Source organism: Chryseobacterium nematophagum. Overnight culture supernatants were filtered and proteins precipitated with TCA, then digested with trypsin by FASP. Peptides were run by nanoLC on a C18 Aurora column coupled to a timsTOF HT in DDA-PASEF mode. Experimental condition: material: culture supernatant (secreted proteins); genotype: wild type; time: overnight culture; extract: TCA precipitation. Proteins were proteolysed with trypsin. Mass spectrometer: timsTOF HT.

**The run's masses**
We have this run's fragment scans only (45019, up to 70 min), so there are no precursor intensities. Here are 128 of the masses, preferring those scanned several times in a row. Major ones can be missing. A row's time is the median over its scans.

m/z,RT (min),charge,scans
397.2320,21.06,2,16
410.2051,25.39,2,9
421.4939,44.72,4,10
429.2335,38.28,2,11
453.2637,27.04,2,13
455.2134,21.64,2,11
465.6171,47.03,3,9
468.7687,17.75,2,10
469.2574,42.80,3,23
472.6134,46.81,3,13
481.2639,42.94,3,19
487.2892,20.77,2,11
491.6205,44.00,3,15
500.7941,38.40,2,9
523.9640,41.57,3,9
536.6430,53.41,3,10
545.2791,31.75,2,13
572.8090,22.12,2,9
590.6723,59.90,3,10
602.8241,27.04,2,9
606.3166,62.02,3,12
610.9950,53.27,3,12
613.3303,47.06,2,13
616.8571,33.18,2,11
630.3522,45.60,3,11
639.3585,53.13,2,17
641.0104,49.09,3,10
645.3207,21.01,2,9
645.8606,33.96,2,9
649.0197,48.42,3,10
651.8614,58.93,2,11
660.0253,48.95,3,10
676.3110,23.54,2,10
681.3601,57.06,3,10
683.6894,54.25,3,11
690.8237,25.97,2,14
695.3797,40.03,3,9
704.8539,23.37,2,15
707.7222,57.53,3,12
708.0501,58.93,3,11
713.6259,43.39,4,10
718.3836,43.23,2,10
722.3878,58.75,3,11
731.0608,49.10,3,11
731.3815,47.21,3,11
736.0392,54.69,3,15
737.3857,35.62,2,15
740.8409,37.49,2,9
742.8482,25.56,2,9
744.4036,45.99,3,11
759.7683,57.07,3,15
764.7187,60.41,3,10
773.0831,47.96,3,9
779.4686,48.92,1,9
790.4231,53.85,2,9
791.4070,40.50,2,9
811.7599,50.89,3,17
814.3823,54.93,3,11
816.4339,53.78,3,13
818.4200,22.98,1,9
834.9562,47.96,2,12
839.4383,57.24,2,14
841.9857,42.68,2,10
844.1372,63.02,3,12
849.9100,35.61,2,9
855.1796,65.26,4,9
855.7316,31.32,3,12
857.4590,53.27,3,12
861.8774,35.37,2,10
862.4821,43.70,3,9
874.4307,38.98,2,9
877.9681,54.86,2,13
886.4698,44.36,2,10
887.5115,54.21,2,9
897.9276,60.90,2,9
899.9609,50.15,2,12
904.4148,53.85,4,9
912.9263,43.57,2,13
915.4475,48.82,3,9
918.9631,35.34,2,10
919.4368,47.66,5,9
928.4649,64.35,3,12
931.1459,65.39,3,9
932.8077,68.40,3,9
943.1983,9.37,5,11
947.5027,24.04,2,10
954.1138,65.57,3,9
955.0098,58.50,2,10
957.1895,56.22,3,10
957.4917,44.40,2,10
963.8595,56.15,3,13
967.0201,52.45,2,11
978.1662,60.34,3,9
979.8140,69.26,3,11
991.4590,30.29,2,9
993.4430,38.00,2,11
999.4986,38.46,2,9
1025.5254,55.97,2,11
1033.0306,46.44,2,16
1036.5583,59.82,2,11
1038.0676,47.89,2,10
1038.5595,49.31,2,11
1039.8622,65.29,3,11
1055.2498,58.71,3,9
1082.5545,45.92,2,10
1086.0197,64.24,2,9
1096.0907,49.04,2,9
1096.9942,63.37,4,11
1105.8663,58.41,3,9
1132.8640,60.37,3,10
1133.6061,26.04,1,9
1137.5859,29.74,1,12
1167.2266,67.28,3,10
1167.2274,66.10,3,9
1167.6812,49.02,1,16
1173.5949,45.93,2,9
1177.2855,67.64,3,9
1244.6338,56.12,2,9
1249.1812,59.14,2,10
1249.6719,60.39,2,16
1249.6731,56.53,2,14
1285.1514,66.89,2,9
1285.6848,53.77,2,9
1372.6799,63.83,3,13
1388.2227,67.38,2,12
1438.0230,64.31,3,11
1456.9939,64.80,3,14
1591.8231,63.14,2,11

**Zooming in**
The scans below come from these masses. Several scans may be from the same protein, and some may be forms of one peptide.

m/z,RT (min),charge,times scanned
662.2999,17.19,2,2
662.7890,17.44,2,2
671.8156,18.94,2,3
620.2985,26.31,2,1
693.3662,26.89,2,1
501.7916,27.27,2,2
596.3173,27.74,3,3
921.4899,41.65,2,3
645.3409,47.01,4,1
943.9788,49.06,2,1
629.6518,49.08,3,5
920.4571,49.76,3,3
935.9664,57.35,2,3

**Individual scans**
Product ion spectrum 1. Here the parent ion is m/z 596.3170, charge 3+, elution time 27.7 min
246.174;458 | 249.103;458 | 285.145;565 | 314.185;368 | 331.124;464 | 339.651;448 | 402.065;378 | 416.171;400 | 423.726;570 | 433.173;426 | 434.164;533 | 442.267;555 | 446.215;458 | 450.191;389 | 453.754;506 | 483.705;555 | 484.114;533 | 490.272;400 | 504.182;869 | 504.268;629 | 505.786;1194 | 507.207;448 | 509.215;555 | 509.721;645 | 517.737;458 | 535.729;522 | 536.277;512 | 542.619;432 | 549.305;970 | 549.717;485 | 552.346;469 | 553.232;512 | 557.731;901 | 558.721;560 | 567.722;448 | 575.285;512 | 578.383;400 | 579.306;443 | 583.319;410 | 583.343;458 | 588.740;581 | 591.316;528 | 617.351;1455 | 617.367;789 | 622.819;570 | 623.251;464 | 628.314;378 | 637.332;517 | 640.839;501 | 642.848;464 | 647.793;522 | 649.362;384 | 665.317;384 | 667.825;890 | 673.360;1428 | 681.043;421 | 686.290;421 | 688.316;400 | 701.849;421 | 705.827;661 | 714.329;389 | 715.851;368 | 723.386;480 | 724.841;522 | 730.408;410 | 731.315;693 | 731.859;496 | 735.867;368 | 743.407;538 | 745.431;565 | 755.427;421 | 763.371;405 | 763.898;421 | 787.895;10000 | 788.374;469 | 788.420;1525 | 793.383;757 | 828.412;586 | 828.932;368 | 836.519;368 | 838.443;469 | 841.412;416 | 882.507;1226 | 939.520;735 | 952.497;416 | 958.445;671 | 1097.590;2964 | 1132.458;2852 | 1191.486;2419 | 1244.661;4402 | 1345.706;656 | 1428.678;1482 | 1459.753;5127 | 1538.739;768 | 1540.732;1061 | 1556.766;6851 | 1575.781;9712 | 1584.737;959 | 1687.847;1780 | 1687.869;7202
Hits:
  VIDNTFSAGHKIEEVK: 0.99
Source protein: Elongation factor P (efp, A0A3M7TFM6)
Ions assigned: 331.124 = DNT internal | 504.268 = y4 | 505.786 = y9++ | 549.305 = y10++ | 617.351 = y5 | 673.360 = y12++ | 787.895 = y14++ | 882.507 = y7 | 939.520 = y8 | 1097.590 = y10 | 1244.661 = y11 | 1345.706 = y12 | 1459.753 = y13 | 1556.766 = y14-H2O | 1687.869 = y15

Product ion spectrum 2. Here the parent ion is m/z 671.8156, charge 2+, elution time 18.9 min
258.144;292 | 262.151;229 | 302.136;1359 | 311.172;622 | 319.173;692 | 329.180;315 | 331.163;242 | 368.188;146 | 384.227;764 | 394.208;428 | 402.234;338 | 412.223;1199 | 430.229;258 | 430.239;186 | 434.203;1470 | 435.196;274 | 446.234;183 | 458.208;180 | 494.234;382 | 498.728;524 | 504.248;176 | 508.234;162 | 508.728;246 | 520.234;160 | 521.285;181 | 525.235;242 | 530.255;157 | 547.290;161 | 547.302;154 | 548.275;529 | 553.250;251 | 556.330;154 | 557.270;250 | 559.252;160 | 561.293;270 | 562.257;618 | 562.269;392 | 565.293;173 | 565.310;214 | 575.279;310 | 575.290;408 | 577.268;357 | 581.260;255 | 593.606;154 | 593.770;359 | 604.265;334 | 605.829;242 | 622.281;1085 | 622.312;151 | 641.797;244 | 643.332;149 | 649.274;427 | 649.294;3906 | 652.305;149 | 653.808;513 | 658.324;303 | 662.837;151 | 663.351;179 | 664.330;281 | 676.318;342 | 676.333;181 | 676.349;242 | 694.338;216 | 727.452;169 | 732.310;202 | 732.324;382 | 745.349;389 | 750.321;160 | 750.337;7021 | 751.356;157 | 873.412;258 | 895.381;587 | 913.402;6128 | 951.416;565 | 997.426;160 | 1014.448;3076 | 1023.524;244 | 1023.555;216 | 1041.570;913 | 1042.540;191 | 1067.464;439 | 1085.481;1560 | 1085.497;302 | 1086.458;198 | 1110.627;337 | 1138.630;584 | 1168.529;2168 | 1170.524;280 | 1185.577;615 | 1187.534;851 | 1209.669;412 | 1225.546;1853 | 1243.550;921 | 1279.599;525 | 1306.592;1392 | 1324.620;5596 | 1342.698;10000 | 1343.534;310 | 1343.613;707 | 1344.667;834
Hits:
  VGTATYTSQN[Deamidated]GSR: 0.98
Source protein: T9SS C-terminal target domain-containing protein (D1632_05325, A0A3M7LCD2)
Ions assigned: 258.144 = b3 | 262.151 = y2 | 311.172 = b4-H2O | 319.173 = y3 | 329.180 = b4 | 331.163 = GTAT internal | 402.234 = a5 | 412.223 = b5-H2O | 430.229 = b5 | 434.203 = y4 | 498.728 = y9-H2O++ | 562.257 = y5 | 575.279 = b6-H2O | 593.770 = y11++ | 622.281 = y12++ | 649.294 = y6 | 676.333 = b7-H2O | 694.338 = b7 | 732.324 = y7-H2O | 750.337 = y7 | 895.381 = y8-H2O | 913.402 = y8 | 997.426 = y9-NH3 | 1014.448 = y9 | 1067.464 = y10-H2O | 1085.481 = y10 | 1225.546 = y12-H2O | 1243.550 = y12

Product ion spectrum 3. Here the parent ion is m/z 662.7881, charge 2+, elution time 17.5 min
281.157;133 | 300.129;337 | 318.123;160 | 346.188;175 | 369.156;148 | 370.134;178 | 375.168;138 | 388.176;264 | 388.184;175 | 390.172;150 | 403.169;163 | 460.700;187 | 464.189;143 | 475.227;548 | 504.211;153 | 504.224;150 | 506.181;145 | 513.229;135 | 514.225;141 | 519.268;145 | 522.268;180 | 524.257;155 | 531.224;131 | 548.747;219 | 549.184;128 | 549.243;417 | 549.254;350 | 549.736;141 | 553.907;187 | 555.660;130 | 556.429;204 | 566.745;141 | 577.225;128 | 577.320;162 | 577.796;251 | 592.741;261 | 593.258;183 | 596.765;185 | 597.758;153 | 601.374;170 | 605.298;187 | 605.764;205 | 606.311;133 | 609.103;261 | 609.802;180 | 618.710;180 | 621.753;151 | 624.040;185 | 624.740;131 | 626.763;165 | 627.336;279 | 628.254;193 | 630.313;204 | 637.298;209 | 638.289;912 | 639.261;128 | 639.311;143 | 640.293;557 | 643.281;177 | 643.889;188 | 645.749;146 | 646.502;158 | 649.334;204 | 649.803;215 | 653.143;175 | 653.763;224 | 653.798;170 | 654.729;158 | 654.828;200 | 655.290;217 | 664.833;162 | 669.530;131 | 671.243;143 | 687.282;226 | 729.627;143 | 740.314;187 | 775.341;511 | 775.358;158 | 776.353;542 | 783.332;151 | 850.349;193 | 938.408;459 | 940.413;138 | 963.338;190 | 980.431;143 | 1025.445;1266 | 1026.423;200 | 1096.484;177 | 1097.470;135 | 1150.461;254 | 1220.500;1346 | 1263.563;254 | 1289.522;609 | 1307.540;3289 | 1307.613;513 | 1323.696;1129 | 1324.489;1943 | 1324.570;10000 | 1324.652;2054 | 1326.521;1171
Hits:
  NNASYHYQ[Deamidated]GNR: 0.85
  NNASYHYQGN[Deamidated]R: 0.10
The doubt is over which residue is modified.
Source protein: T9SS C-terminal target domain-containing protein (D1632_05325, A0A3M7LCD2)
Ions assigned for the first candidate: 300.129 = b3 | 346.188 = y3 | 369.156 = b4-H2O | 370.134 = b4-NH3 | 388.176 = y6++ | 475.227 = y4 | 504.224 = y8-H2O++ | 513.229 = y8++ | 548.747 = y9++ | 596.765 = y10-H2O++ | 605.764 = y10++ | 638.289 = y5 | 687.282 = b6 | 775.341 = y6 | 850.349 = b7 | 938.408 = y7 | 1025.445 = y8 | 1096.484 = y9 | 1150.461 = b10 | 1324.570 = p

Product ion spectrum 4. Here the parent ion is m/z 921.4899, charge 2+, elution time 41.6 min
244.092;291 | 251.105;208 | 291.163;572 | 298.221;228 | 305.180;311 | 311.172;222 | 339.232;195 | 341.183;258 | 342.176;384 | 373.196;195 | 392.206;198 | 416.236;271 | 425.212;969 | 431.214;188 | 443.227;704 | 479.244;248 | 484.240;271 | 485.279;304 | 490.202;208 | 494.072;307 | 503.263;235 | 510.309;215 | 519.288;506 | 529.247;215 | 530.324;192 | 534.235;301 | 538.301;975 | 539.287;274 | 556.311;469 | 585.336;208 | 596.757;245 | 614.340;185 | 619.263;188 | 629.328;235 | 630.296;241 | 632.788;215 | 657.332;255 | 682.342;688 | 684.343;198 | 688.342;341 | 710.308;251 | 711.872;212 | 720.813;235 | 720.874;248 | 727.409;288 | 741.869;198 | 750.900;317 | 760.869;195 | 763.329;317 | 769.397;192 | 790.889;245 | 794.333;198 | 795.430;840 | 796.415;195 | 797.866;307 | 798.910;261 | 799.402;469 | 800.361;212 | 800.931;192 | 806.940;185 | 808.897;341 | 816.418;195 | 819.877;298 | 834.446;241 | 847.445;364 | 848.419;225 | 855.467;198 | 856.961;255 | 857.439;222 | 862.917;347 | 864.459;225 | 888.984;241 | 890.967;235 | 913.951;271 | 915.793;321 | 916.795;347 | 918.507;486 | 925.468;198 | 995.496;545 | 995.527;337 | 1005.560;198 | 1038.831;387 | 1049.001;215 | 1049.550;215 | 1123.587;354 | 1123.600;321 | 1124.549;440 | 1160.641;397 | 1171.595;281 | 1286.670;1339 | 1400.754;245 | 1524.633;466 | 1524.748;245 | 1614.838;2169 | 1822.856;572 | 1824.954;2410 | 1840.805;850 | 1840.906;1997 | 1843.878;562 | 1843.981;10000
Hits:
  NLNTIYKAEIYDLSGK: 0.99
Source protein: T9SS C-terminal target domain-containing protein (D1632_05325, A0A3M7LCD2)
Ions assigned: 291.163 = y3 | 342.176 = b3 | 425.212 = b4-H2O | 443.227 = b4 | 538.301 = b5-H2O | 539.287 = b5-NH3 | 556.311 = b5 | 682.342 = y6 | 750.900 = y13++ | 795.430 = y7 | 798.910 = y14-H2O++ | 799.402 = y14-NH3++ | 848.419 = b15++ | 855.467 = y15-H2O++ | 864.459 = y15++ | 918.507 = b8 | 995.496 = y9 | 1123.600 = y10 | 1160.641 = b10 | 1286.670 = y11 | 1614.838 = y14

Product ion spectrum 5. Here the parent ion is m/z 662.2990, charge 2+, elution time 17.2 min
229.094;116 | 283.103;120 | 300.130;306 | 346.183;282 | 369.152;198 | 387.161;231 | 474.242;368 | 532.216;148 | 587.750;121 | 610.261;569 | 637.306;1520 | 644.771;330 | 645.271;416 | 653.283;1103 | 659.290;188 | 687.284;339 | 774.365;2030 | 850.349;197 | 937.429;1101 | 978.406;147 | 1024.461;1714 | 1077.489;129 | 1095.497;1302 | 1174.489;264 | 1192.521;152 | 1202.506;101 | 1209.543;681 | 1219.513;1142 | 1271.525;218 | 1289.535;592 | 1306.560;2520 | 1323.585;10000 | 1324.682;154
Against scan 3, this peptide measures about 0.98 Da lighter. The peaks in common include scan 3's b3, b6, b7 and y3. Shifted by that mass: scan 3's y4 to 474.242, y5 to 637.306, y6 to 774.365, y7 to 937.429, y8 to 1024.461.
Hits:
  NNASYHYQGNR: 0.99
Source protein: T9SS C-terminal target domain-containing protein (D1632_05325, A0A3M7LCD2)
Ions assigned: 229.094 = b2 | 283.103 = b3-NH3 | 300.130 = b3 | 346.183 = y3 | 369.152 = b4-H2O | 387.161 = b4 | 474.242 = y4 | 532.216 = b5-H2O | 637.306 = y5 | 653.283 = p-H2O++ | 659.290 = a6 | 687.284 = b6 | 774.365 = y6 | 850.349 = b7 | 937.429 = y7 | 978.406 = b8 | 1024.461 = y8 | 1077.489 = y9-H2O | 1095.497 = y9 | 1192.521 = y10-NH3 | 1209.543 = y10 | 1323.585 = p

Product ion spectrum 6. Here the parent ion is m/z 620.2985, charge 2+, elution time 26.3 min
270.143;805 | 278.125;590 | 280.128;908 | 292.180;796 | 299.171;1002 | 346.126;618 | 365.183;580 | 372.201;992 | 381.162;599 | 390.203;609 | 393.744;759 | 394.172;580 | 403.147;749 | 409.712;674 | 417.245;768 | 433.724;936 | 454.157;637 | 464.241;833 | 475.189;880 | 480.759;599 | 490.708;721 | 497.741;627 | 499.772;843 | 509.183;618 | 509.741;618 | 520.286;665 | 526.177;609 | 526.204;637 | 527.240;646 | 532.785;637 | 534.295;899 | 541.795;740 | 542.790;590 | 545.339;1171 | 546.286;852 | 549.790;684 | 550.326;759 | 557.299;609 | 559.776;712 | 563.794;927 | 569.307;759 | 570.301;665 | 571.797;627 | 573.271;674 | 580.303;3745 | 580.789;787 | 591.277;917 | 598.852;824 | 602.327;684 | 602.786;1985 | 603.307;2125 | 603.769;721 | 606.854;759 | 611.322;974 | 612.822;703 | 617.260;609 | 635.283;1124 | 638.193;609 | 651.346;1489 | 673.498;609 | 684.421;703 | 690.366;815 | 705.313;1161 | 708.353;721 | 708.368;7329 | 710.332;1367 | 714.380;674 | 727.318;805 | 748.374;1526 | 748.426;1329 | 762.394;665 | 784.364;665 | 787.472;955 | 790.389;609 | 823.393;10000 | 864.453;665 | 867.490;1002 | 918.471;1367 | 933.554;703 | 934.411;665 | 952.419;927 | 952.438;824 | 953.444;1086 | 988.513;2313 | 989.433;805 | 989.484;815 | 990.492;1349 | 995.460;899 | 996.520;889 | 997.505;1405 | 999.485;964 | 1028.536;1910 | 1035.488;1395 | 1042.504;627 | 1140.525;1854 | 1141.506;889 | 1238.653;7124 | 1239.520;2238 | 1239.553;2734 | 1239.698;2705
Hits:
  VSTEDGAYLER: 0.99
Source protein: Elongation factor P (efp, A0A3M7TFM6)
Ions assigned: 270.143 = b3-H2O | 346.126 = TED internal | 403.147 = TEDG internal | 417.245 = y3 | 527.240 = y9++ | 580.303 = y4 | 651.346 = y5 | 708.368 = y6 | 823.393 = y7 | 952.438 = y8 | 1140.525 = y10

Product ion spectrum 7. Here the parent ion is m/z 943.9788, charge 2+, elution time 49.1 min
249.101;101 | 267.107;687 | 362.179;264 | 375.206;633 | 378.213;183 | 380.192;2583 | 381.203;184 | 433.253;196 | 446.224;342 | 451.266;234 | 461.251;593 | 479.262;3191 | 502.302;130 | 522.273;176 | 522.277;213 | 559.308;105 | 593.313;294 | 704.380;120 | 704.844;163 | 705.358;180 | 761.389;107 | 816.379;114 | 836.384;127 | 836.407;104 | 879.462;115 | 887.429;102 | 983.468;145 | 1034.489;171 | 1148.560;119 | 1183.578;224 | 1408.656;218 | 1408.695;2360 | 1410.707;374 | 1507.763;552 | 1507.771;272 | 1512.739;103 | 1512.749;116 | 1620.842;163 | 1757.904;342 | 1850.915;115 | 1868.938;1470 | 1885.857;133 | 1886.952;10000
Hits:
  EHIVPQSLFNEAFPMK: 0.99
Source protein: T9SS C-terminal target domain-containing protein (D1632_05325, A0A3M7LCD2)
Ions assigned: 249.101 = b2-H2O | 267.107 = b2 | 362.179 = b3-H2O | 375.206 = y3 | 380.192 = b3 | 451.266 = a4 | 461.251 = b4-H2O | 479.262 = b4 | 522.273 = y4 | 593.313 = y5 | 704.380 = b6 | 704.844 = y12++ | 836.407 = y7 | 879.462 = y15++ | 983.468 = y8 | 1148.560 = b10-NH3 | 1183.578 = y10 | 1408.695 = y12 | 1507.763 = y13 | 1512.749 = b13 | 1620.842 = y14 | 1757.904 = y15 | 1886.952 = p

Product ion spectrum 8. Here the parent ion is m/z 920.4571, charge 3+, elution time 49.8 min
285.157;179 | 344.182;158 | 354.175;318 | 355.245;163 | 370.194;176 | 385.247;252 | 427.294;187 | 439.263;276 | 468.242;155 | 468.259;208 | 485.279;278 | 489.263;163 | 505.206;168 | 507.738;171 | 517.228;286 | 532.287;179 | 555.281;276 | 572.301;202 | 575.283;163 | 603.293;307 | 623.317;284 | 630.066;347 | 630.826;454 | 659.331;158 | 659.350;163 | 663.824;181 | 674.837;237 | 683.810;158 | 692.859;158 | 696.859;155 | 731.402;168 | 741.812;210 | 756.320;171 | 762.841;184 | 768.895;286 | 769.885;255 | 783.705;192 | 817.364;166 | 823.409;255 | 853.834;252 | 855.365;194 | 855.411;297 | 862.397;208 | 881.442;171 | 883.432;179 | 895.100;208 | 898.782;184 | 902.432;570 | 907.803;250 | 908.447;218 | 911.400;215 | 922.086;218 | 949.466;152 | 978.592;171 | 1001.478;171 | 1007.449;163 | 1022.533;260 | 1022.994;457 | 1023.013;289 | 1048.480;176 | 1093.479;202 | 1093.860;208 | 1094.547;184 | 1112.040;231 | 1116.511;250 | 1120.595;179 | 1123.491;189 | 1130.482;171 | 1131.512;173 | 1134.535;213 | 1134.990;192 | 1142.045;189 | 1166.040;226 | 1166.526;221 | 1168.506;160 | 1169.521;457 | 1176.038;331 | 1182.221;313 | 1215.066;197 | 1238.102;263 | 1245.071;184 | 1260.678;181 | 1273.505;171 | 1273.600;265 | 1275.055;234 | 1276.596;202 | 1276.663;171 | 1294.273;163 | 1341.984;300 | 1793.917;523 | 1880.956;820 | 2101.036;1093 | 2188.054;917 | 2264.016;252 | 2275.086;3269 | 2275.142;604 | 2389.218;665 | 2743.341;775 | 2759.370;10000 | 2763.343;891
Hits:
  LGNSISSGYSGTVFEPIDEFKGDIAR: 0.90
Source protein: T9SS C-terminal target domain-containing protein (D1632_05325, A0A3M7LCD2)
Ions assigned: 285.157 = b3 | 354.175 = b4-H2O | 468.242 = b5-NH3 | 468.259 = y8++ | 485.279 = b5 | 555.281 = b6-NH3 | 572.301 = b6 | 630.826 = y11++ | 659.331 = b7 | 768.895 = y13++ | 862.397 = b9-NH3 | 1094.547 = y20++ | 1134.535 = b22-H2O++ | 1238.102 = y23++ | 1260.678 = y11 | 1793.917 = y16 | 1880.956 = y17 | 2101.036 = y19 | 2188.054 = y20 | 2275.086 = y21 | 2759.370 = p

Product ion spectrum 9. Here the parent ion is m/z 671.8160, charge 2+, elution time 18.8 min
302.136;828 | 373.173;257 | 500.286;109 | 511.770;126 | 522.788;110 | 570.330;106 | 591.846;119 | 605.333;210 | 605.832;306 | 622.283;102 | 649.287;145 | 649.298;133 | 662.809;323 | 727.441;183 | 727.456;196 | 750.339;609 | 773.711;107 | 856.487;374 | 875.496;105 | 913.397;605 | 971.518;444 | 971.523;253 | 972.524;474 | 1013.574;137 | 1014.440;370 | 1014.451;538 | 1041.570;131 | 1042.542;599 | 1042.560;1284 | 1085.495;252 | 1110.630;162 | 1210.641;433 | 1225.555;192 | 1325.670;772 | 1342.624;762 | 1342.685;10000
Same precursor as scan 2 and at about the same time. Recurring here: that scan's y6, y7, y8, y9, y10 and y12++.
Hits:
  VGTATYTSQN[Deamidated]GSR: 0.65
  VGTATYTSQ[Deamidated]NGSR: 0.20
The doubt is over which residue is modified.
Source protein: T9SS C-terminal target domain-containing protein (D1632_05325, A0A3M7LCD2)
Ions assigned for the first candidate: 622.283 = y12++ | 649.287 = y6 | 662.809 = p-H2O++ | 750.339 = y7 | 913.397 = y8 | 1014.451 = y9 | 1085.495 = y10 | 1225.555 = y12-H2O | 1342.624 = p

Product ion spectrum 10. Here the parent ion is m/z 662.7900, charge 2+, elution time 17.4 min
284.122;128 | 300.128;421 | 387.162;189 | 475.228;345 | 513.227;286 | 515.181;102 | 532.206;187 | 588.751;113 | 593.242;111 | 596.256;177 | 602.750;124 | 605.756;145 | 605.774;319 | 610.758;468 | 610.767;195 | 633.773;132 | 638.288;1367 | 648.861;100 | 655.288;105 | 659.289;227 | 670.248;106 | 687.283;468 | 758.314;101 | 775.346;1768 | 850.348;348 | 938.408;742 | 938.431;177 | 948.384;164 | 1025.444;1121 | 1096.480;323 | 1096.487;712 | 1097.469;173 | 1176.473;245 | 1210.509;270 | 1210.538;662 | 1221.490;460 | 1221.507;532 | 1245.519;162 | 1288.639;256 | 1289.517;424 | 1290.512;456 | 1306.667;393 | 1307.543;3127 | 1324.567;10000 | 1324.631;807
Same precursor as scan 3 and at about the same time. Shared peaks include that scan's y4, y5, y6, y7, y8, y8++, y9 and y10++.
Hits:
  NNASYHYQ[Deamidated]GNR: 0.65
  NNASYHYQGN[Deamidated]R: 0.35
The doubt is over which residue is modified.
Source protein: T9SS C-terminal target domain-containing protein (D1632_05325, A0A3M7LCD2)
Ions assigned for the first candidate: 300.128 = b3 | 387.162 = b4 | 475.228 = y4 | 513.227 = y8++ | 532.206 = b5-H2O | 605.774 = y10++ | 638.288 = y5 | 659.289 = a6 | 670.248 = b6-NH3 | 687.283 = b6 | 758.314 = y6-NH3 | 775.346 = y6 | 850.348 = b7 | 938.408 = y7 | 1025.444 = y8 | 1096.480 = y9 | 1210.509 = y10 | 1324.567 = p

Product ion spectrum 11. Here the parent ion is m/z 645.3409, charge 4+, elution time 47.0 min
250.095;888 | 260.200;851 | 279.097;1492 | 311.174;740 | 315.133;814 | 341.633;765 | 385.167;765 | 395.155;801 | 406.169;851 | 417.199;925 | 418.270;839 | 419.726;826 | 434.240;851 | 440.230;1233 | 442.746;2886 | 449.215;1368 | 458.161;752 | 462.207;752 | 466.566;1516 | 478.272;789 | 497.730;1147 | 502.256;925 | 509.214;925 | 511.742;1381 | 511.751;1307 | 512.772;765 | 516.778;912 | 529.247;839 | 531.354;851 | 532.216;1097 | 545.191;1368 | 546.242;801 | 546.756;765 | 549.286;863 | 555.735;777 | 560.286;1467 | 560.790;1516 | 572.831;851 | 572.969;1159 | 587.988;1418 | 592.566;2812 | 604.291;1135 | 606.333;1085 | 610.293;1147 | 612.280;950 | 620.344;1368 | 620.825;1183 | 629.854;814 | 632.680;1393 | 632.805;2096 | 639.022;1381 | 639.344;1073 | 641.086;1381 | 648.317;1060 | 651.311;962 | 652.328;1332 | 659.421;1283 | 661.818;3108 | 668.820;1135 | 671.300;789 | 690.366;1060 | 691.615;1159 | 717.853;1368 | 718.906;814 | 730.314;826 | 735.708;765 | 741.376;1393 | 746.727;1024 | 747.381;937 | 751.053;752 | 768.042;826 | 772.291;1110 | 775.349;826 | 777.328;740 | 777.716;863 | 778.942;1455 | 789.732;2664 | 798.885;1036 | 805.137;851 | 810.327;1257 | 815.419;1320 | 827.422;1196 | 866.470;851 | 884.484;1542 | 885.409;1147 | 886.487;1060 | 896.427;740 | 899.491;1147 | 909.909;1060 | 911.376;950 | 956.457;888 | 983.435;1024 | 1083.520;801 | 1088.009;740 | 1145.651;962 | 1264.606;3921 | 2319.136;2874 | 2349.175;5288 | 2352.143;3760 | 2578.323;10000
Hits:
  VIQHEYDHIEGILFTDHLSALK: 0.90
Source protein: Peptide deformylase (def, A0A3M7LC50)
Ions assigned: 260.200 = y2 | 418.270 = y4 | 434.240 = y8-NH3++ | 442.746 = y8++ | 478.272 = b4 | 511.742 = b8++ | 529.247 = YDHI internal | 531.354 = y5 | 560.286 = y19++++ | 572.831 = y10++ | 632.805 = b10++ | 641.086 = p-NH3++++ | 717.853 = b12++ | 746.727 = y19+++ | 778.942 = y14++ | 866.470 = y8-H2O | 884.484 = y8 | 885.409 = b7 | 1264.606 = b10 | 2319.136 = b20 | 2349.175 = y20-NH3

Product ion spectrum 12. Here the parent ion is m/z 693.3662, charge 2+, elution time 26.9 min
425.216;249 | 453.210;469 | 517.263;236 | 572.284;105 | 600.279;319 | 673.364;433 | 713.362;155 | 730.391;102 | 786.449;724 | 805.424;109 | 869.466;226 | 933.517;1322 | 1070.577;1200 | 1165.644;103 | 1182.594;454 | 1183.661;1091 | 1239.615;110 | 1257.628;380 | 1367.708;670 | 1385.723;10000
Hits:
  SDLHFIRPTDGK: 0.99
Source protein: T9SS C-terminal target domain-containing protein (D1632_05325, A0A3M7LCD2)
Ions assigned: 425.216 = a4 | 453.210 = b4 | 517.263 = y5 | 572.284 = a5 | 600.279 = b5 | 673.364 = y6 | 713.362 = b6 | 786.449 = y7 | 869.466 = b7 | 933.517 = y8 | 1070.577 = y9 | 1165.644 = y10-H2O | 1182.594 = b10 | 1183.661 = y10 | 1239.615 = b11 | 1385.723 = p

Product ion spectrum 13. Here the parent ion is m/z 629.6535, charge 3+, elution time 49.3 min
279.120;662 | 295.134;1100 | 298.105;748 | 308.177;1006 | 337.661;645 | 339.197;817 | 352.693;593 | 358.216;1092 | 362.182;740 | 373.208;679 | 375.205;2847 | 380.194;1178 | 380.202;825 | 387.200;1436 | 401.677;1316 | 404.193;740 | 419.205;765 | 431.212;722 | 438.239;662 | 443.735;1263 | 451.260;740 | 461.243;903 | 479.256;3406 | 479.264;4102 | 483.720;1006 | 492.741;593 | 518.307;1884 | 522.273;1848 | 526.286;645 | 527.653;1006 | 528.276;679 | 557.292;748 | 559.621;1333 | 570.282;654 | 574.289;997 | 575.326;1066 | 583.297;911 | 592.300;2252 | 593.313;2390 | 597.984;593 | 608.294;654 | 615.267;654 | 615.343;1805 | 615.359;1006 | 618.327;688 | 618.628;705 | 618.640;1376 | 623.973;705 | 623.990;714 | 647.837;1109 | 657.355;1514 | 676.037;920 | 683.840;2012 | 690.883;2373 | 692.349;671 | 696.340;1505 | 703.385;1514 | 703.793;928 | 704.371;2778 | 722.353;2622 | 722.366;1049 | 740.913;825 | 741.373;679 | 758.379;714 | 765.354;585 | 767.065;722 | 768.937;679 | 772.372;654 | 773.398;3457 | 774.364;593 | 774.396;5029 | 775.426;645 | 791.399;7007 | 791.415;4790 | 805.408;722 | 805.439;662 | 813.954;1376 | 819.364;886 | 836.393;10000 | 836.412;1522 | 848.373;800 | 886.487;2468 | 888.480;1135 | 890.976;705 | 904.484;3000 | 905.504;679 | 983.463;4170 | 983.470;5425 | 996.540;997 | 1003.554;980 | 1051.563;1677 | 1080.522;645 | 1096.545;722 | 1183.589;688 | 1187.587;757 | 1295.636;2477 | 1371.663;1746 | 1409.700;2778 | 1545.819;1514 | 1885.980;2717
The same neutral mass as scan 7, at another charge and at about the same time. Recurring here: that scan's b4, b6, y3, y4, y5, y7, y8 and y10.
Hits:
  EHIVPQSLFNEAFPMK: 0.98
Source protein: T9SS C-terminal target domain-containing protein (D1632_05325, A0A3M7LCD2)
Ions assigned: 352.693 = b6++ | 362.182 = b3-H2O | 375.205 = y3 | 380.194 = b3 | 387.200 = b7-H2O++ | 443.735 = b8-H2O++ | 461.243 = b4-H2O | 479.264 = b4 | 483.720 = y8-NH3++ | 522.273 = y4 | 526.286 = b9++ | 574.289 = b10-H2O++ | 583.297 = b10++ | 592.300 = y10++ | 593.313 = y5 | 623.973 = p-NH3+++ | 647.837 = b11++ | 696.340 = y12-NH3++ | 704.371 = b6 | 722.353 = y6 | 773.398 = b7-H2O | 774.364 = b7-NH3 | 791.399 = b7 | 805.408 = b14++ | 819.364 = y7-NH3 | 836.393 = y7 | 886.487 = b8-H2O | 904.484 = b8 | 983.463 = y8 | 1051.563 = b9 | 1096.545 = y9 | 1183.589 = y10

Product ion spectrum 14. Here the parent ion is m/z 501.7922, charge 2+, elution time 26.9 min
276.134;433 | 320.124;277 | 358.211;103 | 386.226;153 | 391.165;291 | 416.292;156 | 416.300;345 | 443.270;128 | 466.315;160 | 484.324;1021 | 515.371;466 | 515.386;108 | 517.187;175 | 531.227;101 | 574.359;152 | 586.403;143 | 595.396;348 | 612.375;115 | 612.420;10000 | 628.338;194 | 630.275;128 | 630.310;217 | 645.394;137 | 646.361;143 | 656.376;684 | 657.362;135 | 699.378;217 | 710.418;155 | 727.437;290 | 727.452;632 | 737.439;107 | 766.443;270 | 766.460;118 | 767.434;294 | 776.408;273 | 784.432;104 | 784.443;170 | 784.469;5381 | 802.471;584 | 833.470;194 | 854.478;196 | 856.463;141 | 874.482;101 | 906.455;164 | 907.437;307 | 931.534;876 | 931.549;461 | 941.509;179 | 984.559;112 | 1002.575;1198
Hits:
  AFGDPVLRK: 0.99
Source protein: Peptide deformylase (def, A0A3M7LC50)
Ions assigned: 276.134 = b3 | 320.124 = FGD internal | 391.165 = b4 | 416.300 = y3 | 466.315 = PVLR internal | 515.371 = y4 | 595.396 = y5-NH3 | 612.420 = y5 | 710.418 = y6-NH3 | 727.452 = y6 | 766.460 = y7-H2O | 767.434 = y7-NH3 | 784.469 = y7 | 856.463 = b8 | 931.534 = y8 | 1002.575 = p

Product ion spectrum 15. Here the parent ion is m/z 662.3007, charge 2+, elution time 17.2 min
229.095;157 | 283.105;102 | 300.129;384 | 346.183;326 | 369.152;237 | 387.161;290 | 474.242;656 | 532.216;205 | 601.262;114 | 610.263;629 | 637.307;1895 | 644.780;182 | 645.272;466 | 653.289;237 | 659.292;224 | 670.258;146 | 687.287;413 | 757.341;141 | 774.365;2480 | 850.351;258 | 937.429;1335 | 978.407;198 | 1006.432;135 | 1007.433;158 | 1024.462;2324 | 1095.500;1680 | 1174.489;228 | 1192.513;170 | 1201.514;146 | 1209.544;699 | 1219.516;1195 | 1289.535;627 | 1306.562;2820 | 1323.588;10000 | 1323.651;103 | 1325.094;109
Same precursor as scan 5 and at about the same time. The peaks in common include scan 5's y3, y4, y5, y6, y7, y8, y9 and y10.
Hits:
  NNASYHYQGNR: 0.99
Source protein: T9SS C-terminal target domain-containing protein (D1632_05325, A0A3M7LCD2)
Ions assigned: 229.095 = b2 | 283.105 = b3-NH3 | 300.129 = b3 | 346.183 = y3 | 369.152 = b4-H2O | 387.161 = b4 | 474.242 = y4 | 532.216 = b5-H2O | 637.307 = y5 | 653.289 = p-H2O++ | 659.292 = a6 | 670.258 = b6-NH3 | 687.287 = b6 | 757.341 = y6-NH3 | 774.365 = y6 | 850.351 = b7 | 937.429 = y7 | 978.407 = b8 | 1007.433 = y8-NH3 | 1024.462 = y8 | 1095.500 = y9 | 1192.513 = y10-NH3 | 1209.544 = y10 | 1323.588 = p

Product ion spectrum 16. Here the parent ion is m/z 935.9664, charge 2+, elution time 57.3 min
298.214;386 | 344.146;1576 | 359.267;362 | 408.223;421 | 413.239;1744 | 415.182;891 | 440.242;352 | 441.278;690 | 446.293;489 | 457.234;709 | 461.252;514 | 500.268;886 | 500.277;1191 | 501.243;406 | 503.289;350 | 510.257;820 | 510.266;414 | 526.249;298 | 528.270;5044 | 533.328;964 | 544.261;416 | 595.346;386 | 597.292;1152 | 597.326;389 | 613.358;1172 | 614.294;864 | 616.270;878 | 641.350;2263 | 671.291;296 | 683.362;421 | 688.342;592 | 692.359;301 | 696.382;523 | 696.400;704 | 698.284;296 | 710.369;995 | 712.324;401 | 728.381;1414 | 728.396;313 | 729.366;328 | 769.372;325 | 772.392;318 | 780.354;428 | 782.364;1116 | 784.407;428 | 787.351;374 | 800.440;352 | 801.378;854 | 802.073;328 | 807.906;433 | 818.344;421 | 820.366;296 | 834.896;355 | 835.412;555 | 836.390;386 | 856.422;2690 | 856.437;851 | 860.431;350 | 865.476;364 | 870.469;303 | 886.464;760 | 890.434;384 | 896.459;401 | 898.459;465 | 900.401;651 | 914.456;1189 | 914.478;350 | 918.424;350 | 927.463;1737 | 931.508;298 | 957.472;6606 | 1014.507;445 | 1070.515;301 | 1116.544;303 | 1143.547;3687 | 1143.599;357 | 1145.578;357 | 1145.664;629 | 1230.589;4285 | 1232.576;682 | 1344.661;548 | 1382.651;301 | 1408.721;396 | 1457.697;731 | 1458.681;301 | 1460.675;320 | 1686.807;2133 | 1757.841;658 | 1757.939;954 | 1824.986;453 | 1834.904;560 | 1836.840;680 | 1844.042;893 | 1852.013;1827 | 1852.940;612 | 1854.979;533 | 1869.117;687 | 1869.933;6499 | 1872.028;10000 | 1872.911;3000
Hits:
  IALDDLSWTC[Carbamidomethyl]YSSVLK: 0.99
Source protein: T9SS C-terminal target domain-containing protein (D1632_05325, A0A3M7LCD2)
Ions assigned: 298.214 = b3 | 344.146 = LDD internal | 359.267 = y3 | 413.239 = b4 | 415.182 = ALDD internal | 446.293 = y4 | 500.268 = a5 | 510.257 = b5-H2O | 528.270 = b5 | 533.328 = y5 | 613.358 = a6 | 641.350 = b6 | 696.400 = y6 | 710.369 = b7-H2O | 728.381 = b7 | 787.351 = y13++ | 834.896 = y14-H2O++ | 856.422 = y7 | 886.464 = a8 | 896.459 = b8-H2O | 914.456 = b8 | 927.463 = p-NH3++ | 957.472 = y8 | 1143.547 = y9 | 1230.589 = y10 | 1458.681 = y12 | 1686.807 = y14 | 1757.841 = y15

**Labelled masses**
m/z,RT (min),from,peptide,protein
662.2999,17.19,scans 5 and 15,NNASYHYQGNR,T9SS C-terminal target domain-containing protein (A0A3M7LCD2)
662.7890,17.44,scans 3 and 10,NNASYHYQ[Deamidated]GNR (site uncertain),T9SS C-terminal target domain-containing protein (A0A3M7LCD2)
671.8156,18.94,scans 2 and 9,VGTATYTSQN[Deamidated]GSR,T9SS C-terminal target domain-containing protein (A0A3M7LCD2)
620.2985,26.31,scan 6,VSTEDGAYLER,efp
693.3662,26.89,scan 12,SDLHFIRPTDGK,T9SS C-terminal target domain-containing protein (A0A3M7LCD2)
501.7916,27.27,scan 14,AFGDPVLRK,def
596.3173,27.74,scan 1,VIDNTFSAGHKIEEVK,efp
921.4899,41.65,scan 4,NLNTIYKAEIYDLSGK,T9SS C-terminal target domain-containing protein (A0A3M7LCD2)
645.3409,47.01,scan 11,VIQHEYDHIEGILFTDHLSALK,def
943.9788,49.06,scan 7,EHIVPQSLFNEAFPMK,T9SS C-terminal target domain-containing protein (A0A3M7LCD2)
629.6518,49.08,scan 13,EHIVPQSLFNEAFPMK,T9SS C-terminal target domain-containing protein (A0A3M7LCD2)
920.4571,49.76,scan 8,LGNSISSGYSGTVFEPIDEFKGDIAR,T9SS C-terminal target domain-containing protein (A0A3M7LCD2)
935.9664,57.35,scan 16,IALDDLSWTC[Carbamidomethyl]YSSVLK,T9SS C-terminal target domain-containing protein (A0A3M7LCD2)

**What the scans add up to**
- Scans 1 and 6: 2 peptides of Elongation factor P (efp, A0A3M7TFM6). These scans cover residues 49-64 and 175-185 of its 188 residues.
- Scans 2, 3, 4, 5, 7, 8, 9, 10, 12, 13, 15 and 16: 7 peptides of T9SS C-terminal target domain-containing protein (D1632_05325, A0A3M7LCD2). These scans cover residues 112-139, 152-190, 245-255, 496-511 and 539-554 of its 593 residues.
- Scans 11 and 14: 2 peptides of Peptide deformylase (def, A0A3M7LC50). These scans cover residues 7-15 and 143-164 of its 190 residues.